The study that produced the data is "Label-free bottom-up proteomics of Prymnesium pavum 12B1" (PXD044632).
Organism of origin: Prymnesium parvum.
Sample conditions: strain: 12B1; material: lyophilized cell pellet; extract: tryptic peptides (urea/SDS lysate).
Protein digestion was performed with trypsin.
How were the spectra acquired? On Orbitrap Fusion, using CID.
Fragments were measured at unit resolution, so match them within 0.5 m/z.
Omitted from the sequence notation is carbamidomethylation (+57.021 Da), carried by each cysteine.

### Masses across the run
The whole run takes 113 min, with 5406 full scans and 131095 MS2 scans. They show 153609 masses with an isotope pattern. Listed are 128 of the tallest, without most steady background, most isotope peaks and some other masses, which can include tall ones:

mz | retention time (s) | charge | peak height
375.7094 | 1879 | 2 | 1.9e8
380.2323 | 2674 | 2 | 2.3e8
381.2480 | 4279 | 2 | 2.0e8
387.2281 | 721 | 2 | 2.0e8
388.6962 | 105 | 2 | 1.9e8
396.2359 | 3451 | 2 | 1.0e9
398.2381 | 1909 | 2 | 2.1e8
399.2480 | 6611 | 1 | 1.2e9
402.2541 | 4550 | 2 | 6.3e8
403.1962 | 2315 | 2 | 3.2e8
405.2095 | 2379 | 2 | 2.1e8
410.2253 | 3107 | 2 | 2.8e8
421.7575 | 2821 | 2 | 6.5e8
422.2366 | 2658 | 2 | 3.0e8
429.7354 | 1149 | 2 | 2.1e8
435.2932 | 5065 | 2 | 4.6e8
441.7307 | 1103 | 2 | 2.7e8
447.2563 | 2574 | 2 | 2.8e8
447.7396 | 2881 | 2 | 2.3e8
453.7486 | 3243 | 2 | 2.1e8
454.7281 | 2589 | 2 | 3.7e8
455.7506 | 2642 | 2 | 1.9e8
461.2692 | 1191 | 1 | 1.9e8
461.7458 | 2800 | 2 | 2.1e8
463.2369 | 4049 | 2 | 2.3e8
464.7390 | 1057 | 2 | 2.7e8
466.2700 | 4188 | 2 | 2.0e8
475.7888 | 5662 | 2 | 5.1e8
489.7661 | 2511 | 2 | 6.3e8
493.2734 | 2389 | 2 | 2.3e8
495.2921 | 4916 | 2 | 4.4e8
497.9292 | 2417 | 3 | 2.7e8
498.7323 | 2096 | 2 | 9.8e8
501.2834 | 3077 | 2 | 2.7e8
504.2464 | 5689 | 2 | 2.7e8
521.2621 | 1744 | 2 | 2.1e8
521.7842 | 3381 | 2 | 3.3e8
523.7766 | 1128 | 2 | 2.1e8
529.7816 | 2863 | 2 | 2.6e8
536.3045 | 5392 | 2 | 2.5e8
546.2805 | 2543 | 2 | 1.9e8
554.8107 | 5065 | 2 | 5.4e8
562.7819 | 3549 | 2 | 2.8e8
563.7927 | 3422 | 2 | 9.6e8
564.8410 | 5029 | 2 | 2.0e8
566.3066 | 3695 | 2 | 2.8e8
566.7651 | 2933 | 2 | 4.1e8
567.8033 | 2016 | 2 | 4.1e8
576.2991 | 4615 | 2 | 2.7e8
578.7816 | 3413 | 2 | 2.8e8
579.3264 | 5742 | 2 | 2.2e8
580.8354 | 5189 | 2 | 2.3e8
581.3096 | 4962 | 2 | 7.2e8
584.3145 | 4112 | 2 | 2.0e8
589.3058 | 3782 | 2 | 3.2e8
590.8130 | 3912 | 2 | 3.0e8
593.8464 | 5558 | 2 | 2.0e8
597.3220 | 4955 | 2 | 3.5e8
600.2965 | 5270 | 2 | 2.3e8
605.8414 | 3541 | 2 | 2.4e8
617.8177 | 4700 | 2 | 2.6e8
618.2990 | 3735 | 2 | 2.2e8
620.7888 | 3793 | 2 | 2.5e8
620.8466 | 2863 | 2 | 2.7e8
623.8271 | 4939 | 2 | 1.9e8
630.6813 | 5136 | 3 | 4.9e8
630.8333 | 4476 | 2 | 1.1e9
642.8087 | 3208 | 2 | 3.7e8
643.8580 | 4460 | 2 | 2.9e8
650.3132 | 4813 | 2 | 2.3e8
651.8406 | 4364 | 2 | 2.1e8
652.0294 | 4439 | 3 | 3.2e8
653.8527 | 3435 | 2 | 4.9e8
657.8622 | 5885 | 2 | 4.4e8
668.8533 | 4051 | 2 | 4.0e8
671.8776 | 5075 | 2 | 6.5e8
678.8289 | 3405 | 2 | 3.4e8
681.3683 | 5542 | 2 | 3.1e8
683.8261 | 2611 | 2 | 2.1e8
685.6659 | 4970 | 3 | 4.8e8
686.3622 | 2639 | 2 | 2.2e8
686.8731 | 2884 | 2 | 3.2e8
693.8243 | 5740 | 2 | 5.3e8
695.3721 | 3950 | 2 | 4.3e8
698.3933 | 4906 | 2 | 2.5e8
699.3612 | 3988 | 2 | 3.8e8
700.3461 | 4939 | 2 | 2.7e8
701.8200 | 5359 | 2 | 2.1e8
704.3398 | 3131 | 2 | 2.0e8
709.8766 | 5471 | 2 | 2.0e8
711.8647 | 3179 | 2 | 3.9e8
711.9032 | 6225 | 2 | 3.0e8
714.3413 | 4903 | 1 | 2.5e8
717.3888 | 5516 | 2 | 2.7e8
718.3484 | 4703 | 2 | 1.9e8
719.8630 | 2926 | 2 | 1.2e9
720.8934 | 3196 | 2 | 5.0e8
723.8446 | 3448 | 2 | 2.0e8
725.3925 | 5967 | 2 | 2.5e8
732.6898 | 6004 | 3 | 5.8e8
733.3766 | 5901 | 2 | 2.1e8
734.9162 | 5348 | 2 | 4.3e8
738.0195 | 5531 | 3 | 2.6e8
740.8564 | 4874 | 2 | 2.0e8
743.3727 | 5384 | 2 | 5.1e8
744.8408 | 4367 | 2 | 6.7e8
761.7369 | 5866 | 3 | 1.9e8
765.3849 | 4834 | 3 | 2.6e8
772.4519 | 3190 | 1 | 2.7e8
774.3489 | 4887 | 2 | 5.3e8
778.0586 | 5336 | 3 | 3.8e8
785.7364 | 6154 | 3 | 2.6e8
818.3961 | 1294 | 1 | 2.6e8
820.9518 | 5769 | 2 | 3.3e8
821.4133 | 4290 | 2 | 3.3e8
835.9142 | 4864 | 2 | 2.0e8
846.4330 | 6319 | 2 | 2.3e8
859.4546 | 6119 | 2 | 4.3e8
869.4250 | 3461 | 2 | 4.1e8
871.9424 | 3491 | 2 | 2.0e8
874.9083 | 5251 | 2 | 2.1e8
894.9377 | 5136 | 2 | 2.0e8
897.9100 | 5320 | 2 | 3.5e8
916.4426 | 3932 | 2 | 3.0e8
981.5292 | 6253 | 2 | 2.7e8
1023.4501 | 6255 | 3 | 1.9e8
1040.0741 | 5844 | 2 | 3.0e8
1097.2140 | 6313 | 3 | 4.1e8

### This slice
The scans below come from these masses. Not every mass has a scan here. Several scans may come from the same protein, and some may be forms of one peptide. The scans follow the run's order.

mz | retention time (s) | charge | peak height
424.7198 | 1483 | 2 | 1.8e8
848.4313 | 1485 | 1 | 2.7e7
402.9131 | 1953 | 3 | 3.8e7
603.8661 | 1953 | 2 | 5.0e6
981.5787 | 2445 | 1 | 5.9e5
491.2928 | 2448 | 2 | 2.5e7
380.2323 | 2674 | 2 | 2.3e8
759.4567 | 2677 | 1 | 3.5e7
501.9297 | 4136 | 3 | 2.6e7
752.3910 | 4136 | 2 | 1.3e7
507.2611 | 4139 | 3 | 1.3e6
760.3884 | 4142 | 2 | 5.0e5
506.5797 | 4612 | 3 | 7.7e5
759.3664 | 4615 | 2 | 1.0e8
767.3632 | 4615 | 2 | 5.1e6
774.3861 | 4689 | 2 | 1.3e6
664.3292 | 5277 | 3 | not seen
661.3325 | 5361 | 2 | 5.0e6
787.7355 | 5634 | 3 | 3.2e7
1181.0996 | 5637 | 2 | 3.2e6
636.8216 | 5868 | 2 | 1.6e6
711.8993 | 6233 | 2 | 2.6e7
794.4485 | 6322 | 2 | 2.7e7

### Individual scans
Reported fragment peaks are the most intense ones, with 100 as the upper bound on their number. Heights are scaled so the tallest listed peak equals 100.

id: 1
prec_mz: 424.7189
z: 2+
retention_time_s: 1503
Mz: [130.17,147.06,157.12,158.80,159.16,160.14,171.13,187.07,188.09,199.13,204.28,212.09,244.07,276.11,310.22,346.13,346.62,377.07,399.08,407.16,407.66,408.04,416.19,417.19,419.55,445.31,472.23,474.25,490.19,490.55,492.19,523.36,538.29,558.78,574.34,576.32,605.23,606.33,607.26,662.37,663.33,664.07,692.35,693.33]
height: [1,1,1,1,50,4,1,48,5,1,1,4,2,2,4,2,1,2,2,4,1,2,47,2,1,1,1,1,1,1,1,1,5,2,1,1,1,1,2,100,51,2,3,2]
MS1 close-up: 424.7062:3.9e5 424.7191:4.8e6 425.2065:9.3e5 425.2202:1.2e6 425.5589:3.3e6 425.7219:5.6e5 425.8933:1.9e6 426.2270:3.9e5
Putative peptide: SVGDLTEK
ID confidence: 99%
Protein: Phosphoglycerate kinase (AB1Y20_022475, A0AB34JJ34)
What each peak is: {"y3": 377.07, "y6": 662.37, "b2": 187.07, "b3": 244.07, "a2": 159.16, "y6 13C": 663.33}

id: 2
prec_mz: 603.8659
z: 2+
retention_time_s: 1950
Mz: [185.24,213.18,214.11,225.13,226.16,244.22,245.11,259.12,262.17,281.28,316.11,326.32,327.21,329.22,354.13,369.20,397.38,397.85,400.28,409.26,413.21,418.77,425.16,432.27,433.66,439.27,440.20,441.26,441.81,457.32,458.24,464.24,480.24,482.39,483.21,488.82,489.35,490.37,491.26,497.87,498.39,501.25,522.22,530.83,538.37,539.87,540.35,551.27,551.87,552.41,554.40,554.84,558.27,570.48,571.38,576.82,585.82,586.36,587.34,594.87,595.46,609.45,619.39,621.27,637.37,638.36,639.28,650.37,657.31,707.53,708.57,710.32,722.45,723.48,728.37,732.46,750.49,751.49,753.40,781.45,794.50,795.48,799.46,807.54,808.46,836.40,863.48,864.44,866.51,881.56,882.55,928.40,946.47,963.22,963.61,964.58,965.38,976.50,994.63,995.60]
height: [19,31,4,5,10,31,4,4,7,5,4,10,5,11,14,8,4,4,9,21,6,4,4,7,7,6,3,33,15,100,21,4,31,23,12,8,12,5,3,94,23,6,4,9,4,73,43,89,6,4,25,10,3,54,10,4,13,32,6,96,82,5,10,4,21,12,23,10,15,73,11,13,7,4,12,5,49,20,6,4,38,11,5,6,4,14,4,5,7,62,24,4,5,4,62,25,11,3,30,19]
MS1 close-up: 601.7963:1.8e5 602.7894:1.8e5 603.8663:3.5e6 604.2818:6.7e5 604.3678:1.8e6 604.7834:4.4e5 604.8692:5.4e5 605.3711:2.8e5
Putative peptide: VLLSSHLGRPK
ID confidence: 99%
Protein: Phosphoglycerate kinase (AB1Y20_022475, A0AB34JJ34)
What each peak is: {"y2": 244.22, "y3": 400.28, "y4": 457.32, "y5": 570.48, "y6": 707.53, "y7": 794.50, "y8": 881.56, "y8²⁺": 441.26, "y9": 994.63, "y9²⁺": 497.87, "y10²⁺": 554.40, "b2": 213.18, "b3": 326.32, "b6": 637.37, "b7": 750.49, "b8": 807.54, "b9": 963.61, "b10²⁺": 530.83, "y2-H2O": 226.16, "y4-H2O": 439.27, "y8-H2O": 863.48, "b6-H2O": 619.39, "b7-H2O": 732.46, "a2": 185.24, "a6": 609.45, "a7": 722.45, "b5-H2O or b9²⁺": 482.39, "parent-H2O²⁺": 594.87, "y4 13C": 458.24, "y5 13C": 571.38, "y6 13C": 708.57, "b7 13C": 751.49, "y7 13C": 795.48, "y8 13C": 882.55, "b9 13C": 964.58, "y9 13C": 995.60}

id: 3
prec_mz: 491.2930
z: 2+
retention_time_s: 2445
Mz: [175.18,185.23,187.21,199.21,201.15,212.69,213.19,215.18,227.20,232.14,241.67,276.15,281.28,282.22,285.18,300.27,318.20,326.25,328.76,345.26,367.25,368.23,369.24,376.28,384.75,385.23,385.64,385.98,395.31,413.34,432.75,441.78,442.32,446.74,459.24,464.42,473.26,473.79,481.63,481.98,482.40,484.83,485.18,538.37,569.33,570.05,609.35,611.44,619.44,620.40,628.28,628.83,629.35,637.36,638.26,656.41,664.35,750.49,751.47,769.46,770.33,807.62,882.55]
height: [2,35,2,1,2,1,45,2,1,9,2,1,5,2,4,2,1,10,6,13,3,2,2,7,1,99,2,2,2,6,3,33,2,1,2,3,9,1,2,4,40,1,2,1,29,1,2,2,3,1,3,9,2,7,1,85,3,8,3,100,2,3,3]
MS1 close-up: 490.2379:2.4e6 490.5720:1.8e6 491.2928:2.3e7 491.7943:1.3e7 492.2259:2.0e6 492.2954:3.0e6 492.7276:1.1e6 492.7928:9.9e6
Compared with scan 2, the neutral mass is about 225.15 Da lighter. Shared peaks include that scan's b2, b3, b6, b7 and b8. Moved by the same mass: that scan's y3 to 175.18 (y1 here), y4 to 232.14 (y2 here), y5 to 345.26 (y3 here), y7 to 569.33 (y5 here), y8 to 656.41 (y6 here).
Putative peptide: VLLSSHLGR
ID confidence: 99%
Protein: Phosphoglycerate kinase (AB1Y20_022475, A0AB34JJ34)
What each peak is: {"y1": 175.18, "y2": 232.14, "y3": 345.26, "y4²⁺": 241.67, "y5": 569.33, "y5²⁺": 285.18, "y6": 656.41, "y6²⁺": 328.76, "y7": 769.46, "y7²⁺": 385.23, "y8": 882.55, "y8²⁺": 441.78, "b2": 213.19, "b3": 326.25, "b4": 413.34, "b6": 637.36, "b7": 750.49, "b8": 807.62, "y2-NH3": 215.18, "b4-H2O": 395.31, "b6-H2O": 619.44, "a2": 185.23, "b6-H2O 13C": 620.40, "y7 13C": 770.33}

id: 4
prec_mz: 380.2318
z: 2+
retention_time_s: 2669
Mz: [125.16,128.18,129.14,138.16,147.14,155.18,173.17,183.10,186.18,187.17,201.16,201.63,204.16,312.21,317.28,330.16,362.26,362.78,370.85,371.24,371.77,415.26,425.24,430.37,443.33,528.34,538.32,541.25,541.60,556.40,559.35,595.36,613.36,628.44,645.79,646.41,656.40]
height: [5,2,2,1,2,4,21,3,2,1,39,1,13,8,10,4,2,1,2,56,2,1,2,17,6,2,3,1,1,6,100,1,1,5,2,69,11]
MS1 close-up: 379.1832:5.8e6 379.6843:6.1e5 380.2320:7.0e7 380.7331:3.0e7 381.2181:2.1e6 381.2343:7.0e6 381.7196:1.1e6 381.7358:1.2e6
Putative peptide: LSELLGK
ID confidence: 95%
Protein: Phosphoglycerate kinase (AB1Y20_022475, A0AB34JJ34)
What each peak is: {"y2": 204.16, "y3": 317.28, "y4": 430.37, "y5": 559.35, "y6": 646.41, "b2": 201.16, "b3": 330.16, "b4": 443.33, "b5": 556.40, "y6-H2O": 628.44, "b2-H2O": 183.10, "b3-H2O": 312.21, "b4-H2O": 425.24, "b5-H2O": 538.32, "a2": 173.17, "a5": 528.34, "parent-H2O²⁺": 371.24}

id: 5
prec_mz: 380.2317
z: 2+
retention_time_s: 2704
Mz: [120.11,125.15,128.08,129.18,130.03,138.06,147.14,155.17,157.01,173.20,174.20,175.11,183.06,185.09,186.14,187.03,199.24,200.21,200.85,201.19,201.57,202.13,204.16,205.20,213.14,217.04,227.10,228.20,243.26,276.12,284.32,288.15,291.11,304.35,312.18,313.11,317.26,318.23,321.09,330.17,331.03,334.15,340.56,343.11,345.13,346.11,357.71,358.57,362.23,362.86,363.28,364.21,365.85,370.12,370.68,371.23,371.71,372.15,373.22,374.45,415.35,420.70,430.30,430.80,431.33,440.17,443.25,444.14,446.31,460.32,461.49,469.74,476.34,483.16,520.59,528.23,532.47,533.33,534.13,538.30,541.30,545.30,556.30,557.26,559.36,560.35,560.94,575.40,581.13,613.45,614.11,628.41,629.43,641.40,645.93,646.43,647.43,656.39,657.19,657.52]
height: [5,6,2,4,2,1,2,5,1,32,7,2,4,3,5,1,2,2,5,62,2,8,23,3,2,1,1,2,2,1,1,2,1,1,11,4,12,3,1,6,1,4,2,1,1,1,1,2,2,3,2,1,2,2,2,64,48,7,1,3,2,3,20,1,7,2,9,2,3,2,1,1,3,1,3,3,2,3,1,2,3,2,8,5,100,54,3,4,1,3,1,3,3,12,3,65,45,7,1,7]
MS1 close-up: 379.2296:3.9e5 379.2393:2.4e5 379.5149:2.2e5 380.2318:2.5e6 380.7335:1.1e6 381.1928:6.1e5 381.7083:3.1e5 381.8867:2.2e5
The same precursor as scan 4. The peaks in common include scan 4's b3, b4, b5, y2, y3, y4, y5 and y6.
Putative peptide: LSELLGK
ID confidence: 95%
Protein: Phosphoglycerate kinase (AB1Y20_022475, A0AB34JJ34)
What each peak is: {"y1": 147.14, "y2": 204.16, "y3": 317.26, "y4": 430.30, "y5": 559.36, "y6": 646.43, "b2": 201.19, "b3": 330.17, "b4": 443.25, "b5": 556.30, "b6": 613.45, "y2-H2O": 186.14, "y5-H2O": 541.30, "y6-H2O": 628.41, "b2-H2O": 183.06, "b3-H2O": 312.18, "a2": 173.20, "parent-H2O²⁺": 371.23, "b4 13C": 444.14}

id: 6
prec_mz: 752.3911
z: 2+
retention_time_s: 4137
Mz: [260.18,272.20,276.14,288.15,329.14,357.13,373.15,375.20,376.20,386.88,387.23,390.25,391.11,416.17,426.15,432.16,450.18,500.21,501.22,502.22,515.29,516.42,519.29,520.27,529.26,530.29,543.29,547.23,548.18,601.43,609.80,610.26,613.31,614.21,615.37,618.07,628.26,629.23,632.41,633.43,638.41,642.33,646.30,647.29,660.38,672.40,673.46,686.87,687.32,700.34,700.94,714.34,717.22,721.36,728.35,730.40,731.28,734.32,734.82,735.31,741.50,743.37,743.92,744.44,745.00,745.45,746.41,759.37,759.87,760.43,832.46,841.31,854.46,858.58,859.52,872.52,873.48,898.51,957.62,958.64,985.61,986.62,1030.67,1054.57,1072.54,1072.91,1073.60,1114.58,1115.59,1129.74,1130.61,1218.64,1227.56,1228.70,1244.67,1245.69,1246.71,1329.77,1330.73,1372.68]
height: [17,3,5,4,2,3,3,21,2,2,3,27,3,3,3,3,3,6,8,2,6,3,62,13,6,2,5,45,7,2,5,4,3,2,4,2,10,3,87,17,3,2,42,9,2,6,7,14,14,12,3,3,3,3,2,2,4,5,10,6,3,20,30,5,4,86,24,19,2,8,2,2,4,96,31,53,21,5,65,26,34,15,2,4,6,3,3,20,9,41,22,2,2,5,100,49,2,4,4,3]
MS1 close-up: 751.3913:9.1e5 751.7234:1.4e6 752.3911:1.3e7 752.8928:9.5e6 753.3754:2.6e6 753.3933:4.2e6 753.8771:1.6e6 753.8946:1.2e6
Putative peptide: MKDGDVLLLENTR
ID confidence: 99%
Protein: Phosphoglycerate kinase (AB1Y20_022475, A0AB34JJ34)
What each peak is: {"y2": 276.14, "y3": 390.25, "y4": 519.29, "y5": 632.41, "y6": 745.45, "y7": 858.58, "y8": 957.62, "y9": 1072.54, "y10": 1129.74, "y11": 1244.67, "y12": 1372.68, "y12²⁺": 687.32, "b2": 260.18, "b3": 375.20, "b4": 432.16, "b5": 547.23, "b6": 646.30, "b7": 759.37, "b8": 872.52, "b9": 985.61, "b10": 1114.58, "b11": 1228.70, "b12": 1329.77, "y4-H2O": 501.22, "y5-NH3": 615.37, "y9-H2O": 1054.57, "b3-H2O": 357.13, "b5-H2O": 529.26, "b6-H2O": 628.26, "b8-H2O": 854.46, "parent-H2O²⁺": 743.37, "b3 13C": 376.20, "y3 13C": 391.11, "y4 13C": 520.27, "b5 13C": 548.18, "y5 13C": 633.43, "b6 13C": 647.29, "y6 13C": 746.41, "y7 13C": 859.52, "b8 13C": 873.48, "y8 13C": 958.64, "b9 13C": 986.62, "b10 13C": 1115.59, "y10 13C": 1130.61, "y11 13C": 1245.69}

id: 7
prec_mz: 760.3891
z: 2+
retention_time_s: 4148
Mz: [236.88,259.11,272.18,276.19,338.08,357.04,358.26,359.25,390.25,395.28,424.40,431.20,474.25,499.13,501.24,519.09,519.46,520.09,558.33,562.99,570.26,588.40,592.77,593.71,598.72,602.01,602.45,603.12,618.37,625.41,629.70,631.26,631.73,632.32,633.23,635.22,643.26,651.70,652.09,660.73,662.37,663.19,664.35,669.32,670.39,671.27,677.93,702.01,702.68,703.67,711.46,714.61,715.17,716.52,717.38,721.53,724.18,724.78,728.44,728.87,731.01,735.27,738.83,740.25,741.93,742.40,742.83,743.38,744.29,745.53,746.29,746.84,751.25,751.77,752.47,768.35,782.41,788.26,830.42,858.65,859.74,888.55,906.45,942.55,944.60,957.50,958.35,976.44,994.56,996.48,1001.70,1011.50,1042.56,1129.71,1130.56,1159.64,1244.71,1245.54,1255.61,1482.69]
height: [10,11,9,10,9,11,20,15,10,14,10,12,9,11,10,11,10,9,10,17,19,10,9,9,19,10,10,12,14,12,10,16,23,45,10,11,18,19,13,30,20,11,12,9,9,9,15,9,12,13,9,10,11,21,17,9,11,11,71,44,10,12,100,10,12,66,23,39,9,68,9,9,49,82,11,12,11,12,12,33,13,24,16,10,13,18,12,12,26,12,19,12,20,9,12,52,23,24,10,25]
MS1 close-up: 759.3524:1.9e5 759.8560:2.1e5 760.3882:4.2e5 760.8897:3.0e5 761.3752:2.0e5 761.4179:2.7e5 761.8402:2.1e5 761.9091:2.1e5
Against scan 6, this peptide measures about 16.00 Da heavier. Recurring here: that scan's y3, y4, y5, y6, y7 and y10. Shifted by that mass: that scan's b6 to 662.37, b8 to 888.55, b9 to 1001.70.
Putative peptide: M(ox)KDGDVLLLENTR
ID confidence: 99%
Protein: Phosphoglycerate kinase (AB1Y20_022475, A0AB34JJ34)
What each peak is: {"y3": 390.25, "y4": 519.46, "y5": 632.32, "y6": 745.53, "y7": 858.65, "y10": 1129.71, "b6": 662.37, "b8": 888.55, "b9": 1001.70, "y6-NH3": 728.44, "b2-NH3": 259.11, "b4-NH3": 431.20, "b2 or y2": 276.19, "y11 or b11": 1244.71, "parent-H2O²⁺": 751.77, "y5 13C": 633.23, "b6 13C": 663.19, "y7 13C": 859.74}

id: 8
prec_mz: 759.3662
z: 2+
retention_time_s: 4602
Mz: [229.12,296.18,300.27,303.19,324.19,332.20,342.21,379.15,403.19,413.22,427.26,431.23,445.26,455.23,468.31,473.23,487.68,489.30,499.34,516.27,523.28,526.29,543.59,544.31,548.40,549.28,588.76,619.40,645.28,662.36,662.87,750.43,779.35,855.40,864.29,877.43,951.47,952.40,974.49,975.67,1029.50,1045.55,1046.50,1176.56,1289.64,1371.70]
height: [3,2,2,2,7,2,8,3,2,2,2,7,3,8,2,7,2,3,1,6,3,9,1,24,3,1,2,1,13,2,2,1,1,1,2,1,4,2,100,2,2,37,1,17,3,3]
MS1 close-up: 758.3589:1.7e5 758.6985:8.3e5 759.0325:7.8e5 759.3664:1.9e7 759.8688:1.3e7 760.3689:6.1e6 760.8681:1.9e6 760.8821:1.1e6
Putative peptide: EVIMAPDCIGEGVK
ID confidence: 99%
Protein: Phosphoglycerate kinase (AB1Y20_022475, A0AB34JJ34)
What each peak is: {"y3": 303.19, "y5": 489.30, "y9": 974.49, "y10": 1045.55, "y10²⁺": 523.28, "y11": 1176.56, "y11²⁺": 588.76, "y12": 1289.64, "y12²⁺": 645.28, "b2": 229.12, "b3": 342.21, "b4": 473.23, "b5": 544.31, "b9": 1029.50, "b3-H2O": 324.19, "b4-H2O": 455.23, "b5-H2O": 526.29, "a4": 445.26, "a5": 516.27, "y9 13C": 975.67, "y10 13C": 1046.50}

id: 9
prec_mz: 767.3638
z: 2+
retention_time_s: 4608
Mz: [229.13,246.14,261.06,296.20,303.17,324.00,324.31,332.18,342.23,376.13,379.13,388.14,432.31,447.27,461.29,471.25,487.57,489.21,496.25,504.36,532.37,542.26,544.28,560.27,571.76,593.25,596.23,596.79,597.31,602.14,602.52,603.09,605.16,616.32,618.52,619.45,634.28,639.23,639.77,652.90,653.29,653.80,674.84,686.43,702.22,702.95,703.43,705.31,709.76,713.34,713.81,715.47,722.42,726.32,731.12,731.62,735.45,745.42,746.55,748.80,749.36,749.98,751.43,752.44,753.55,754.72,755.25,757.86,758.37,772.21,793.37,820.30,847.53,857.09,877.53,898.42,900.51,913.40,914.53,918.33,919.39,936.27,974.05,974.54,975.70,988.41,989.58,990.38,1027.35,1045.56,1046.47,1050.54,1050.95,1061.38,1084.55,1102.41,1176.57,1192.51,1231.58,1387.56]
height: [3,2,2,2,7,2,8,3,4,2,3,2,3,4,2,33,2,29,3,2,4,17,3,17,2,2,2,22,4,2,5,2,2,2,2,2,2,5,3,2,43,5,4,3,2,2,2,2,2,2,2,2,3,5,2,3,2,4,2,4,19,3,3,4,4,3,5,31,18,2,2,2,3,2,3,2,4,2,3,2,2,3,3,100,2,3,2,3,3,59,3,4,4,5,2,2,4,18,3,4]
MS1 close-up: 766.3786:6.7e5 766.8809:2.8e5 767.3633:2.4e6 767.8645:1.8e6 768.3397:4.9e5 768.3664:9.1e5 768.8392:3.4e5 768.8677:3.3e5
Relative to scan 8, the neutral mass is about 16.00 Da heavier. Recurring here: scan 8's b3, y3, y9 and y10. Shifted by that mass, divided by the ion's charge: scan 8's b5 to 560.27, y11 to 1192.51, y11²⁺ to 596.79, y12²⁺ to 653.29.
Putative peptide: EVIM(ox)APDCIGEGVK
ID confidence: 99%
Protein: Phosphoglycerate kinase (AB1Y20_022475, A0AB34JJ34)
What each peak is: {"y2": 246.14, "y3": 303.17, "y4": 432.31, "y9": 974.54, "y10": 1045.56, "y11": 1192.51, "y11²⁺": 596.79, "y12²⁺": 653.29, "b3": 342.23, "b5": 560.27, "b11": 1231.58, "y7-NH3": 745.42, "b3-H2O": 324.31, "b4-H2O": 471.25, "b5-H2O": 542.26, "b6-H2O": 639.23, "b10-H2O": 1084.55, "y5 or b4": 489.21, "parent-H2O²⁺": 757.86, "y7-NH3 13C": 746.55, "y9 13C": 975.70, "y10 13C": 1046.47}

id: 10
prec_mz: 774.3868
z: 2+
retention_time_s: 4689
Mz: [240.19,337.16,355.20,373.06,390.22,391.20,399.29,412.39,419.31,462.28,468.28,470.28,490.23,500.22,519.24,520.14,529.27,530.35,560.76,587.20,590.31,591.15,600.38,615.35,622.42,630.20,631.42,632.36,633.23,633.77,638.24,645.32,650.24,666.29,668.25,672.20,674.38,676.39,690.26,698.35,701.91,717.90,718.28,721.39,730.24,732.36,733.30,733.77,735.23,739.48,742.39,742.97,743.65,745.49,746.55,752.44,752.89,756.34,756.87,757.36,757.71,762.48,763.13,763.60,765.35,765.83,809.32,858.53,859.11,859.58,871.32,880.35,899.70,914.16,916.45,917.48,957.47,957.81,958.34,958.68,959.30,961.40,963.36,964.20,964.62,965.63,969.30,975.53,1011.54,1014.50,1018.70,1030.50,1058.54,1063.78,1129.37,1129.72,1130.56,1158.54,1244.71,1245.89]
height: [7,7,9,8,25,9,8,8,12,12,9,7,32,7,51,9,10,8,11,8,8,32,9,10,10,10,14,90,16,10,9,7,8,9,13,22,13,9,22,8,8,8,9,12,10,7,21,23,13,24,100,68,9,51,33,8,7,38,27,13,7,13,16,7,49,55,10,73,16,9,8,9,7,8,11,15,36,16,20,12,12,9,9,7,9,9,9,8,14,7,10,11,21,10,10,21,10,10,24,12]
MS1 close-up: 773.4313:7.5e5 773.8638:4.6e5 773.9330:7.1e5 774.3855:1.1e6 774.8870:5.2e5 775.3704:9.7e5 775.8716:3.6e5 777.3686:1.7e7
Relative to scan 7, this peptide measures about 28.00 Da heavier. The peaks in common include scan 7's y3, y4, y5, y6, y7 and y10. Moved by the same mass: that scan's b6 to 690.26, b8 to 916.45.
Putative peptide: (fo)-M(ox)KDGDVLLLENTR
ID confidence: 90%
Protein: Phosphoglycerate kinase (AB1Y20_022475, A0AB34JJ34)
What each peak is: {"y3": 390.22, "y4": 519.24, "y5": 632.36, "y6": 745.49, "y7": 858.53, "y8": 957.47, "y10": 1129.72, "y11": 1244.71, "b3": 419.31, "b5": 591.15, "b6": 690.26, "b8": 916.45, "b10": 1158.54, "y5-NH3": 615.35, "y8-H2O²⁺": 470.28, "b6-H2O": 672.20, "b9-H2O": 1011.54, "parent-H2O²⁺": 765.83, "y4 13C": 520.14, "y5 13C": 633.23, "y10 13C": 1130.56, "y11 13C": 1245.89}

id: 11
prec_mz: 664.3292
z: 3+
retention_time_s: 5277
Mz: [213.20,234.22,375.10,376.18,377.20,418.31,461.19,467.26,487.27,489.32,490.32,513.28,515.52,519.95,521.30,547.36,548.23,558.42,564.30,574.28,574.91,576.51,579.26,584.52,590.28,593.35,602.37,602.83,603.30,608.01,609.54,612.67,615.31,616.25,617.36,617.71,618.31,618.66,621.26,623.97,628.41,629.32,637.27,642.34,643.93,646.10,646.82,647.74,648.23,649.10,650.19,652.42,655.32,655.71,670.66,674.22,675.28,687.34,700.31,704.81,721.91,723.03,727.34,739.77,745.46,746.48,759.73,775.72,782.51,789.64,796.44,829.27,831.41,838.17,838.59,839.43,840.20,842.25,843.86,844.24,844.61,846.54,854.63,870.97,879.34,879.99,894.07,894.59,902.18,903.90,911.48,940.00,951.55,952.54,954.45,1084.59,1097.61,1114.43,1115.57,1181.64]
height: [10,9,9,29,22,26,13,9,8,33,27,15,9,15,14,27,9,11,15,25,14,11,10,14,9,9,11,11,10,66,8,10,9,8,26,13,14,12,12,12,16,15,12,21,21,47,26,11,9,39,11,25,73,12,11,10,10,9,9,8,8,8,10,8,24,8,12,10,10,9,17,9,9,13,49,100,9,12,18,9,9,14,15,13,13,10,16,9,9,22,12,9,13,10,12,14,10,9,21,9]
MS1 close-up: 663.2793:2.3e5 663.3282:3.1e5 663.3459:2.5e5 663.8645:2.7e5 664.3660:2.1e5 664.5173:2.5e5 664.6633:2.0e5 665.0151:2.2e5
Putative peptide: GLETGSSLVEDDQLELASK
ID confidence: 90%
Protein: Phosphoglycerate kinase (AB1Y20_022475, A0AB34JJ34)
What each peak is: {"y2": 234.22, "y4": 418.31, "y5": 547.36, "y10²⁺": 574.28, "y11²⁺": 623.97, "y16²⁺": 846.54, "b8": 745.46, "b10²⁺": 487.27, "b12²⁺": 602.37, "y5 13C": 548.23, "b8 13C": 746.48}

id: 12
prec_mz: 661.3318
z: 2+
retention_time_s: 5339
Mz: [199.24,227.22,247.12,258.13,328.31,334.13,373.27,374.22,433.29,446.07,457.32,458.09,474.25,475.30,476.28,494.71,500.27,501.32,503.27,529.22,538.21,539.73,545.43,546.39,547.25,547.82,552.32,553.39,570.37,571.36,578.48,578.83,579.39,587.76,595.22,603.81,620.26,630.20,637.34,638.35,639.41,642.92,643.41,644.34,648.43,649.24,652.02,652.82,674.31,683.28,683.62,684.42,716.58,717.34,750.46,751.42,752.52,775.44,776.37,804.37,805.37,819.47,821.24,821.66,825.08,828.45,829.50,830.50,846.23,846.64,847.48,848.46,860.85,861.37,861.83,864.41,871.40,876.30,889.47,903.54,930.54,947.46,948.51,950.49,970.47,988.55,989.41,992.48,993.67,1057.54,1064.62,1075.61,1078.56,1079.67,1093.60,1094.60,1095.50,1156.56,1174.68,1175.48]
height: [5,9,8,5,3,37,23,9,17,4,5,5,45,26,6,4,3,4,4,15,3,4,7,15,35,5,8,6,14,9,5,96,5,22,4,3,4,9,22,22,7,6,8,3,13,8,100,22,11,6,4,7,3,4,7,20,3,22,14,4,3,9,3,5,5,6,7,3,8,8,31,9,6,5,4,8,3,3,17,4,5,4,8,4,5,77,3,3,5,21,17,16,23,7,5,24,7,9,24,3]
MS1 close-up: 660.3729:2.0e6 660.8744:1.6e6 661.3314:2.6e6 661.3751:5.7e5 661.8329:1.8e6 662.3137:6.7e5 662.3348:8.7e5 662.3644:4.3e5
Putative peptide: FAADAATQIVSVE
ID confidence: 95%
Protein: Phosphoglycerate kinase (AB1Y20_022475, A0AB34JJ34)
What each peak is: {"y2": 247.12, "y3": 334.13, "y4": 433.29, "y5": 546.39, "y6": 674.31, "y7": 775.44, "b5": 476.28, "b6": 547.25, "b7": 648.43, "b9": 889.47, "b10": 988.55, "b11": 1075.61, "y8-H2O": 828.45, "y8-NH3": 829.50, "b6-H2O": 529.22, "b9-H2O": 871.40, "b10-H2O": 970.47, "b11-H2O": 1057.54, "b12-H2O or y12-H2O": 1156.56, "y12 or b12": 1174.68, "parent-H2O²⁺": 652.02, "y8-NH3 13C": 830.50, "b10 13C": 989.41}

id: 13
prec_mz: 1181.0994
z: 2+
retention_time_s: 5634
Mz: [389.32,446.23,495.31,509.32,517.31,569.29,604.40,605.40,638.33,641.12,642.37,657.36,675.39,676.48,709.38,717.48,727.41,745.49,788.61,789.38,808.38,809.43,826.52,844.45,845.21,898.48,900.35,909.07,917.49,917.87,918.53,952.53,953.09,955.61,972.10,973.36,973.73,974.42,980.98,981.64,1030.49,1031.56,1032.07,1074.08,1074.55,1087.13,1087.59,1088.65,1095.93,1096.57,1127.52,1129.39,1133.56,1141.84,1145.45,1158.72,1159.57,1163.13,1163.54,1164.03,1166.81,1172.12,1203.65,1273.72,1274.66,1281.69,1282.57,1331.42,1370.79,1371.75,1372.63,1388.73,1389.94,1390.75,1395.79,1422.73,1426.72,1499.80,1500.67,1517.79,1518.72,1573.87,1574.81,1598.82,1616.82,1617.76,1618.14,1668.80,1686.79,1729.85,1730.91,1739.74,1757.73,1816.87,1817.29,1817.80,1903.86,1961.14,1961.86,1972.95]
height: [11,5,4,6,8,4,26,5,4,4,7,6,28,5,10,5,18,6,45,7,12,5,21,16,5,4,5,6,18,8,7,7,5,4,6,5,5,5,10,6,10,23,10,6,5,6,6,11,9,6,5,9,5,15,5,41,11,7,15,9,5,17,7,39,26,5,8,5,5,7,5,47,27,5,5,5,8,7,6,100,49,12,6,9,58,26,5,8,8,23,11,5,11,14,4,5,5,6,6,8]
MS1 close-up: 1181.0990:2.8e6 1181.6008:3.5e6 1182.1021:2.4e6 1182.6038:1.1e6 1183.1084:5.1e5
Relative to scan 11, this peptide measures about 370.22 Da heavier. Shared peaks include scan 11's b8. Moved by the same mass, divided by the ion's charge: scan 11's y2 to 604.40 (y5 here), y4 to 788.61 (y7 here), y5 to 917.49 (y8 here), y16²⁺ to 1031.56 (y19²⁺ here).
Putative peptide: GLETGSSLVEDDQLELASKLEK
ID confidence: 99%
Protein: Phosphoglycerate kinase (AB1Y20_022475, A0AB34JJ34)
What each peak is: {"y3": 389.32, "y4": 517.31, "y5": 604.40, "y6": 675.39, "y7": 788.61, "y8": 917.49, "y9": 1030.49, "y10": 1158.72, "y11": 1273.72, "y12": 1388.73, "y13": 1517.79, "y14": 1616.82, "y15": 1729.85, "y16": 1816.87, "y16²⁺": 909.07, "y17²⁺": 952.53, "y18": 1961.14, "y18²⁺": 980.98, "y19²⁺": 1031.56, "y20²⁺": 1095.93, "b8": 745.49, "b9": 844.45, "b10": 973.36, "b11": 1088.65, "b12": 1203.65, "b15": 1573.87, "b16": 1686.79, "b17": 1757.73, "b19": 1972.95, "y6-H2O": 657.36, "y12-H2O": 1370.79, "y12-NH3": 1371.75, "y13-H2O": 1499.80, "y14-H2O": 1598.82, "b8-H2O": 727.41, "b9-H2O": 826.52, "b10-H2O": 955.61, "b14-H2O": 1426.72, "b16-H2O": 1668.80, "a8": 717.48, "parent-H2O²⁺": 1172.12, "y5 13C": 605.40, "y6 13C": 676.48, "y10 13C": 1159.57, "y11 13C": 1274.66, "y12-NH3 13C": 1372.63, "y13 13C": 1518.72, "b15 13C": 1574.81, "y14 13C": 1617.76, "y15 13C": 1730.91}

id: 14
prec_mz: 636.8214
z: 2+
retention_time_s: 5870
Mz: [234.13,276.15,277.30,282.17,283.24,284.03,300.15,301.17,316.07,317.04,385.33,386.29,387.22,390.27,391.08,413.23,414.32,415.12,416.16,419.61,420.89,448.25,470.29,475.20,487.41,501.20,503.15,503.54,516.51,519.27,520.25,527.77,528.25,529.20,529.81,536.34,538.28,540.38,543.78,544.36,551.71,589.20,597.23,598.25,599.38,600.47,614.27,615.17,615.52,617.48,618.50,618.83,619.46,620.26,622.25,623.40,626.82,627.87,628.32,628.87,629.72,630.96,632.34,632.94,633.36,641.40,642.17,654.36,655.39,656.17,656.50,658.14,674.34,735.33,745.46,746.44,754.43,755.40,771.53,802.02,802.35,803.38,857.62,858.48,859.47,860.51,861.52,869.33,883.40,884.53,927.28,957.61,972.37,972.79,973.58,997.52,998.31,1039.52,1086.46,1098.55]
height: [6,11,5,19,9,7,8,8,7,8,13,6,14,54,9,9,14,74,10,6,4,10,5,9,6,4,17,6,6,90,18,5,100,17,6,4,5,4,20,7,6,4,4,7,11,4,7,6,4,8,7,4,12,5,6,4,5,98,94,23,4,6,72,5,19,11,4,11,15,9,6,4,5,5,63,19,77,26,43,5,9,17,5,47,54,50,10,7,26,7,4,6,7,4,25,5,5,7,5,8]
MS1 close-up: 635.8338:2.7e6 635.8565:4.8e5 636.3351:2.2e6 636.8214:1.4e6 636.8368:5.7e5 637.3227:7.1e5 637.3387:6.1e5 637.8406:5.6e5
Against scan 6, the neutral mass is about 231.14 Da lighter. Recurring here: scan 6's y2, y3, y4, y5, y6, y7 and y8. Moved by the same mass: scan 6's b5 to 316.07 (b3 here), b6 to 415.12 (b4 here), b7 to 528.25 (b5 here), b8 to 641.40 (b6 here), b9 to 754.43 (b7 here).
Putative peptide: (fo)-DGDVLLLENTR
ID confidence: 90%
Protein: Phosphoglycerate kinase (AB1Y20_022475, A0AB34JJ34)
What each peak is: {"y2": 276.15, "y3": 390.27, "y4": 519.27, "y5": 632.34, "y6": 745.46, "y7": 858.48, "y8": 957.61, "b3": 316.07, "b4": 415.12, "b5": 528.25, "b6": 641.40, "b7": 754.43, "b8": 883.40, "b9": 997.52, "b10": 1098.55, "y5-H2O": 614.27, "a4": 387.22, "parent-H2O²⁺": 627.87, "y3 13C": 391.08, "b4 13C": 416.16, "y4 13C": 520.25, "b5 13C": 529.20, "y6 13C": 746.44, "b7 13C": 755.40, "b8 13C": 884.53}

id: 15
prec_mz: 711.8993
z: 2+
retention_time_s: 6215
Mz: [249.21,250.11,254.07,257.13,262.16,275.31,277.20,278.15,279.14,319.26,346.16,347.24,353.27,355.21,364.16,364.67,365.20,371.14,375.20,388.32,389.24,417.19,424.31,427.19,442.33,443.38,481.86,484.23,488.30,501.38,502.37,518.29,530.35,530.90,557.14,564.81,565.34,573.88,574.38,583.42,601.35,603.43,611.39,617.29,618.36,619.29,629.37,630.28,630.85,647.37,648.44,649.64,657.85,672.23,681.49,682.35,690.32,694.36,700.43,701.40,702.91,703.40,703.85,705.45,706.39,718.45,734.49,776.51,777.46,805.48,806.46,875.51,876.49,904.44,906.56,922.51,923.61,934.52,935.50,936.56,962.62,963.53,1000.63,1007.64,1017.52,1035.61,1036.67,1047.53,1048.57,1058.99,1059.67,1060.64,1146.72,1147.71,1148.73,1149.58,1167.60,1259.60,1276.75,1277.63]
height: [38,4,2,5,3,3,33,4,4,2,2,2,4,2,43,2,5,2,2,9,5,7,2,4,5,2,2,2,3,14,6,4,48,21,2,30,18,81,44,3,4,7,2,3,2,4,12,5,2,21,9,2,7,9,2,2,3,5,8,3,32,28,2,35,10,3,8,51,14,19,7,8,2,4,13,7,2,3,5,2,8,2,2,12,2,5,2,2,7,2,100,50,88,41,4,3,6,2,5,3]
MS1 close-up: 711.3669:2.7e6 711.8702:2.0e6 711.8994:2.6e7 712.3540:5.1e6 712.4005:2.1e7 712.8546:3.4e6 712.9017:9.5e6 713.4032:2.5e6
Putative peptide: YLSPSVAGFLLQK
ID confidence: 99%
Protein: Phosphoglycerate kinase (AB1Y20_022475, A0AB34JJ34)
What each peak is: {"y2": 275.31, "y3": 388.32, "y4": 501.38, "y5": 648.44, "y6": 705.45, "y6²⁺": 353.27, "y7": 776.51, "y8": 875.51, "y9": 962.62, "y10": 1059.67, "y11": 1146.72, "y11²⁺": 573.88, "b2": 277.20, "b3": 364.16, "b6": 647.37, "b7": 718.45, "b9": 922.51, "b10": 1035.61, "b12": 1276.75, "y2-H2O": 257.13, "b3-H2O": 346.16, "b6-H2O": 629.37, "b7-H2O": 700.43, "b9-H2O": 904.44, "b10-H2O": 1017.52, "a2": 249.21, "a10": 1007.64, "y10²⁺ or b5-H2O": 530.35, "parent-H2O²⁺": 702.91, "y4 13C": 502.37, "b6-H2O 13C": 630.28, "b7-H2O 13C": 701.40, "y6 13C": 706.39, "y7 13C": 777.46, "y8 13C": 876.49, "b9 13C": 923.61, "y9 13C": 963.53, "b10 13C": 1036.67, "y10 13C": 1060.64, "y11 13C": 1147.71, "b12 13C": 1277.63}

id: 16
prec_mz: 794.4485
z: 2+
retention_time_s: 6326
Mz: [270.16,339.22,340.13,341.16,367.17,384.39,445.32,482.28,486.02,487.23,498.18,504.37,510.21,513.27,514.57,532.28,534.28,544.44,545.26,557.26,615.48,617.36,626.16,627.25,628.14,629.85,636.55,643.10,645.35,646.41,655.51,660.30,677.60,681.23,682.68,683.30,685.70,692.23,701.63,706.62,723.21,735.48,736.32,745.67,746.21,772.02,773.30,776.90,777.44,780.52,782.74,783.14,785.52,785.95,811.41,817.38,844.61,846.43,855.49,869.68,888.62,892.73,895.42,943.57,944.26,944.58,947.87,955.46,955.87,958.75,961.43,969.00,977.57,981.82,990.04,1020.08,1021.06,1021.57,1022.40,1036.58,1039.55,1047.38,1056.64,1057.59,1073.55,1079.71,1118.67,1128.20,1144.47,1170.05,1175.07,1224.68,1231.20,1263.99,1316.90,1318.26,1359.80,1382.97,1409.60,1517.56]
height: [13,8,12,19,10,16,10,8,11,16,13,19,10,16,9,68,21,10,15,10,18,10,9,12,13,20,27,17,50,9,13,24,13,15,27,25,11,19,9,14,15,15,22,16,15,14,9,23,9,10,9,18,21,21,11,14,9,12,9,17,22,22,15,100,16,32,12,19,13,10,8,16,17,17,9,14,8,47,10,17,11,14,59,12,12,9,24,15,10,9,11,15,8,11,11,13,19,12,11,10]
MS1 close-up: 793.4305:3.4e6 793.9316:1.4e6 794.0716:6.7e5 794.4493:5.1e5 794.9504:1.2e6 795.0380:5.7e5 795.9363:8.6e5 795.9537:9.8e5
Putative peptide: GITFILPTDVVVADK
ID confidence: 99%
Protein: Phosphoglycerate kinase (AB1Y20_022475, A0AB34JJ34)
What each peak is: {"y8": 846.43, "y9": 943.57, "y10": 1056.64, "y12": 1316.90, "b5": 532.28, "b6": 645.35, "y5-H2O": 513.27, "b6-H2O": 627.25, "a5": 504.37, "a6": 617.36, "b10-H2O or y10-NH3": 1039.55, "parent-H2O²⁺": 785.52, "b6 13C": 646.41}

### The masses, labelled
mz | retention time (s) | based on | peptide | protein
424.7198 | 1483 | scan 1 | SVGDLTEK | Phosphoglycerate kinase (A0AB34JJ34)
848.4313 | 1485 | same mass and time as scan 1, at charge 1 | SVGDLTEK | Phosphoglycerate kinase (A0AB34JJ34)
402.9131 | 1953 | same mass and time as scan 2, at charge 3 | VLLSSHLGRPK | Phosphoglycerate kinase (A0AB34JJ34)
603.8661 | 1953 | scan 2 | VLLSSHLGRPK | Phosphoglycerate kinase (A0AB34JJ34)
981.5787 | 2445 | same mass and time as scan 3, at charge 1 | VLLSSHLGR | Phosphoglycerate kinase (A0AB34JJ34)
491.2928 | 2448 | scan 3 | VLLSSHLGR | Phosphoglycerate kinase (A0AB34JJ34)
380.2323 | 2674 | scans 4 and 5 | LSELLGK | Phosphoglycerate kinase (A0AB34JJ34)
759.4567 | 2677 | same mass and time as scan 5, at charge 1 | LSELLGK | Phosphoglycerate kinase (A0AB34JJ34)
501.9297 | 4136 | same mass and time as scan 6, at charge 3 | MKDGDVLLLENTR | Phosphoglycerate kinase (A0AB34JJ34)
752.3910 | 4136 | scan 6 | MKDGDVLLLENTR | Phosphoglycerate kinase (A0AB34JJ34)
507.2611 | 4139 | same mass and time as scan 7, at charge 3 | M(ox)KDGDVLLLENTR | Phosphoglycerate kinase (A0AB34JJ34)
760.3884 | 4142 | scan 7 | M(ox)KDGDVLLLENTR | Phosphoglycerate kinase (A0AB34JJ34)
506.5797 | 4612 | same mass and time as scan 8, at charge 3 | EVIMAPDCIGEGVK | Phosphoglycerate kinase (A0AB34JJ34)
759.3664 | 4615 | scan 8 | EVIMAPDCIGEGVK | Phosphoglycerate kinase (A0AB34JJ34)
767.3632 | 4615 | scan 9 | EVIM(ox)APDCIGEGVK | Phosphoglycerate kinase (A0AB34JJ34)
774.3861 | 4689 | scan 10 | (fo)-M(ox)KDGDVLLLENTR | Phosphoglycerate kinase (A0AB34JJ34)
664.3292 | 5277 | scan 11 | GLETGSSLVEDDQLELASK | Phosphoglycerate kinase (A0AB34JJ34)
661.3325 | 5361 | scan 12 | FAADAATQIVSVE | Phosphoglycerate kinase (A0AB34JJ34)
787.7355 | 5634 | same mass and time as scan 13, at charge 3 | GLETGSSLVEDDQLELASKLEK | Phosphoglycerate kinase (A0AB34JJ34)
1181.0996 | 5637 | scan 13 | GLETGSSLVEDDQLELASKLEK | Phosphoglycerate kinase (A0AB34JJ34)
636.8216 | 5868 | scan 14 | (fo)-DGDVLLLENTR | Phosphoglycerate kinase (A0AB34JJ34)
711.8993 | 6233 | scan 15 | YLSPSVAGFLLQK | Phosphoglycerate kinase (A0AB34JJ34)
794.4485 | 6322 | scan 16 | GITFILPTDVVVADK | Phosphoglycerate kinase (A0AB34JJ34)

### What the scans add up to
- Scans 1, 2, 3, 4, 5, 6, 7, 8, 9, 10, 11, 12, 13, 14, 15 and 16: 12 peptides of Phosphoglycerate kinase (AB1Y20_022475, A0AB34JJ34). These scans cover residues 89-96, 141-151, 167-187, 193-205, 249-261, 318-339 and 345-372 of its 484 residues.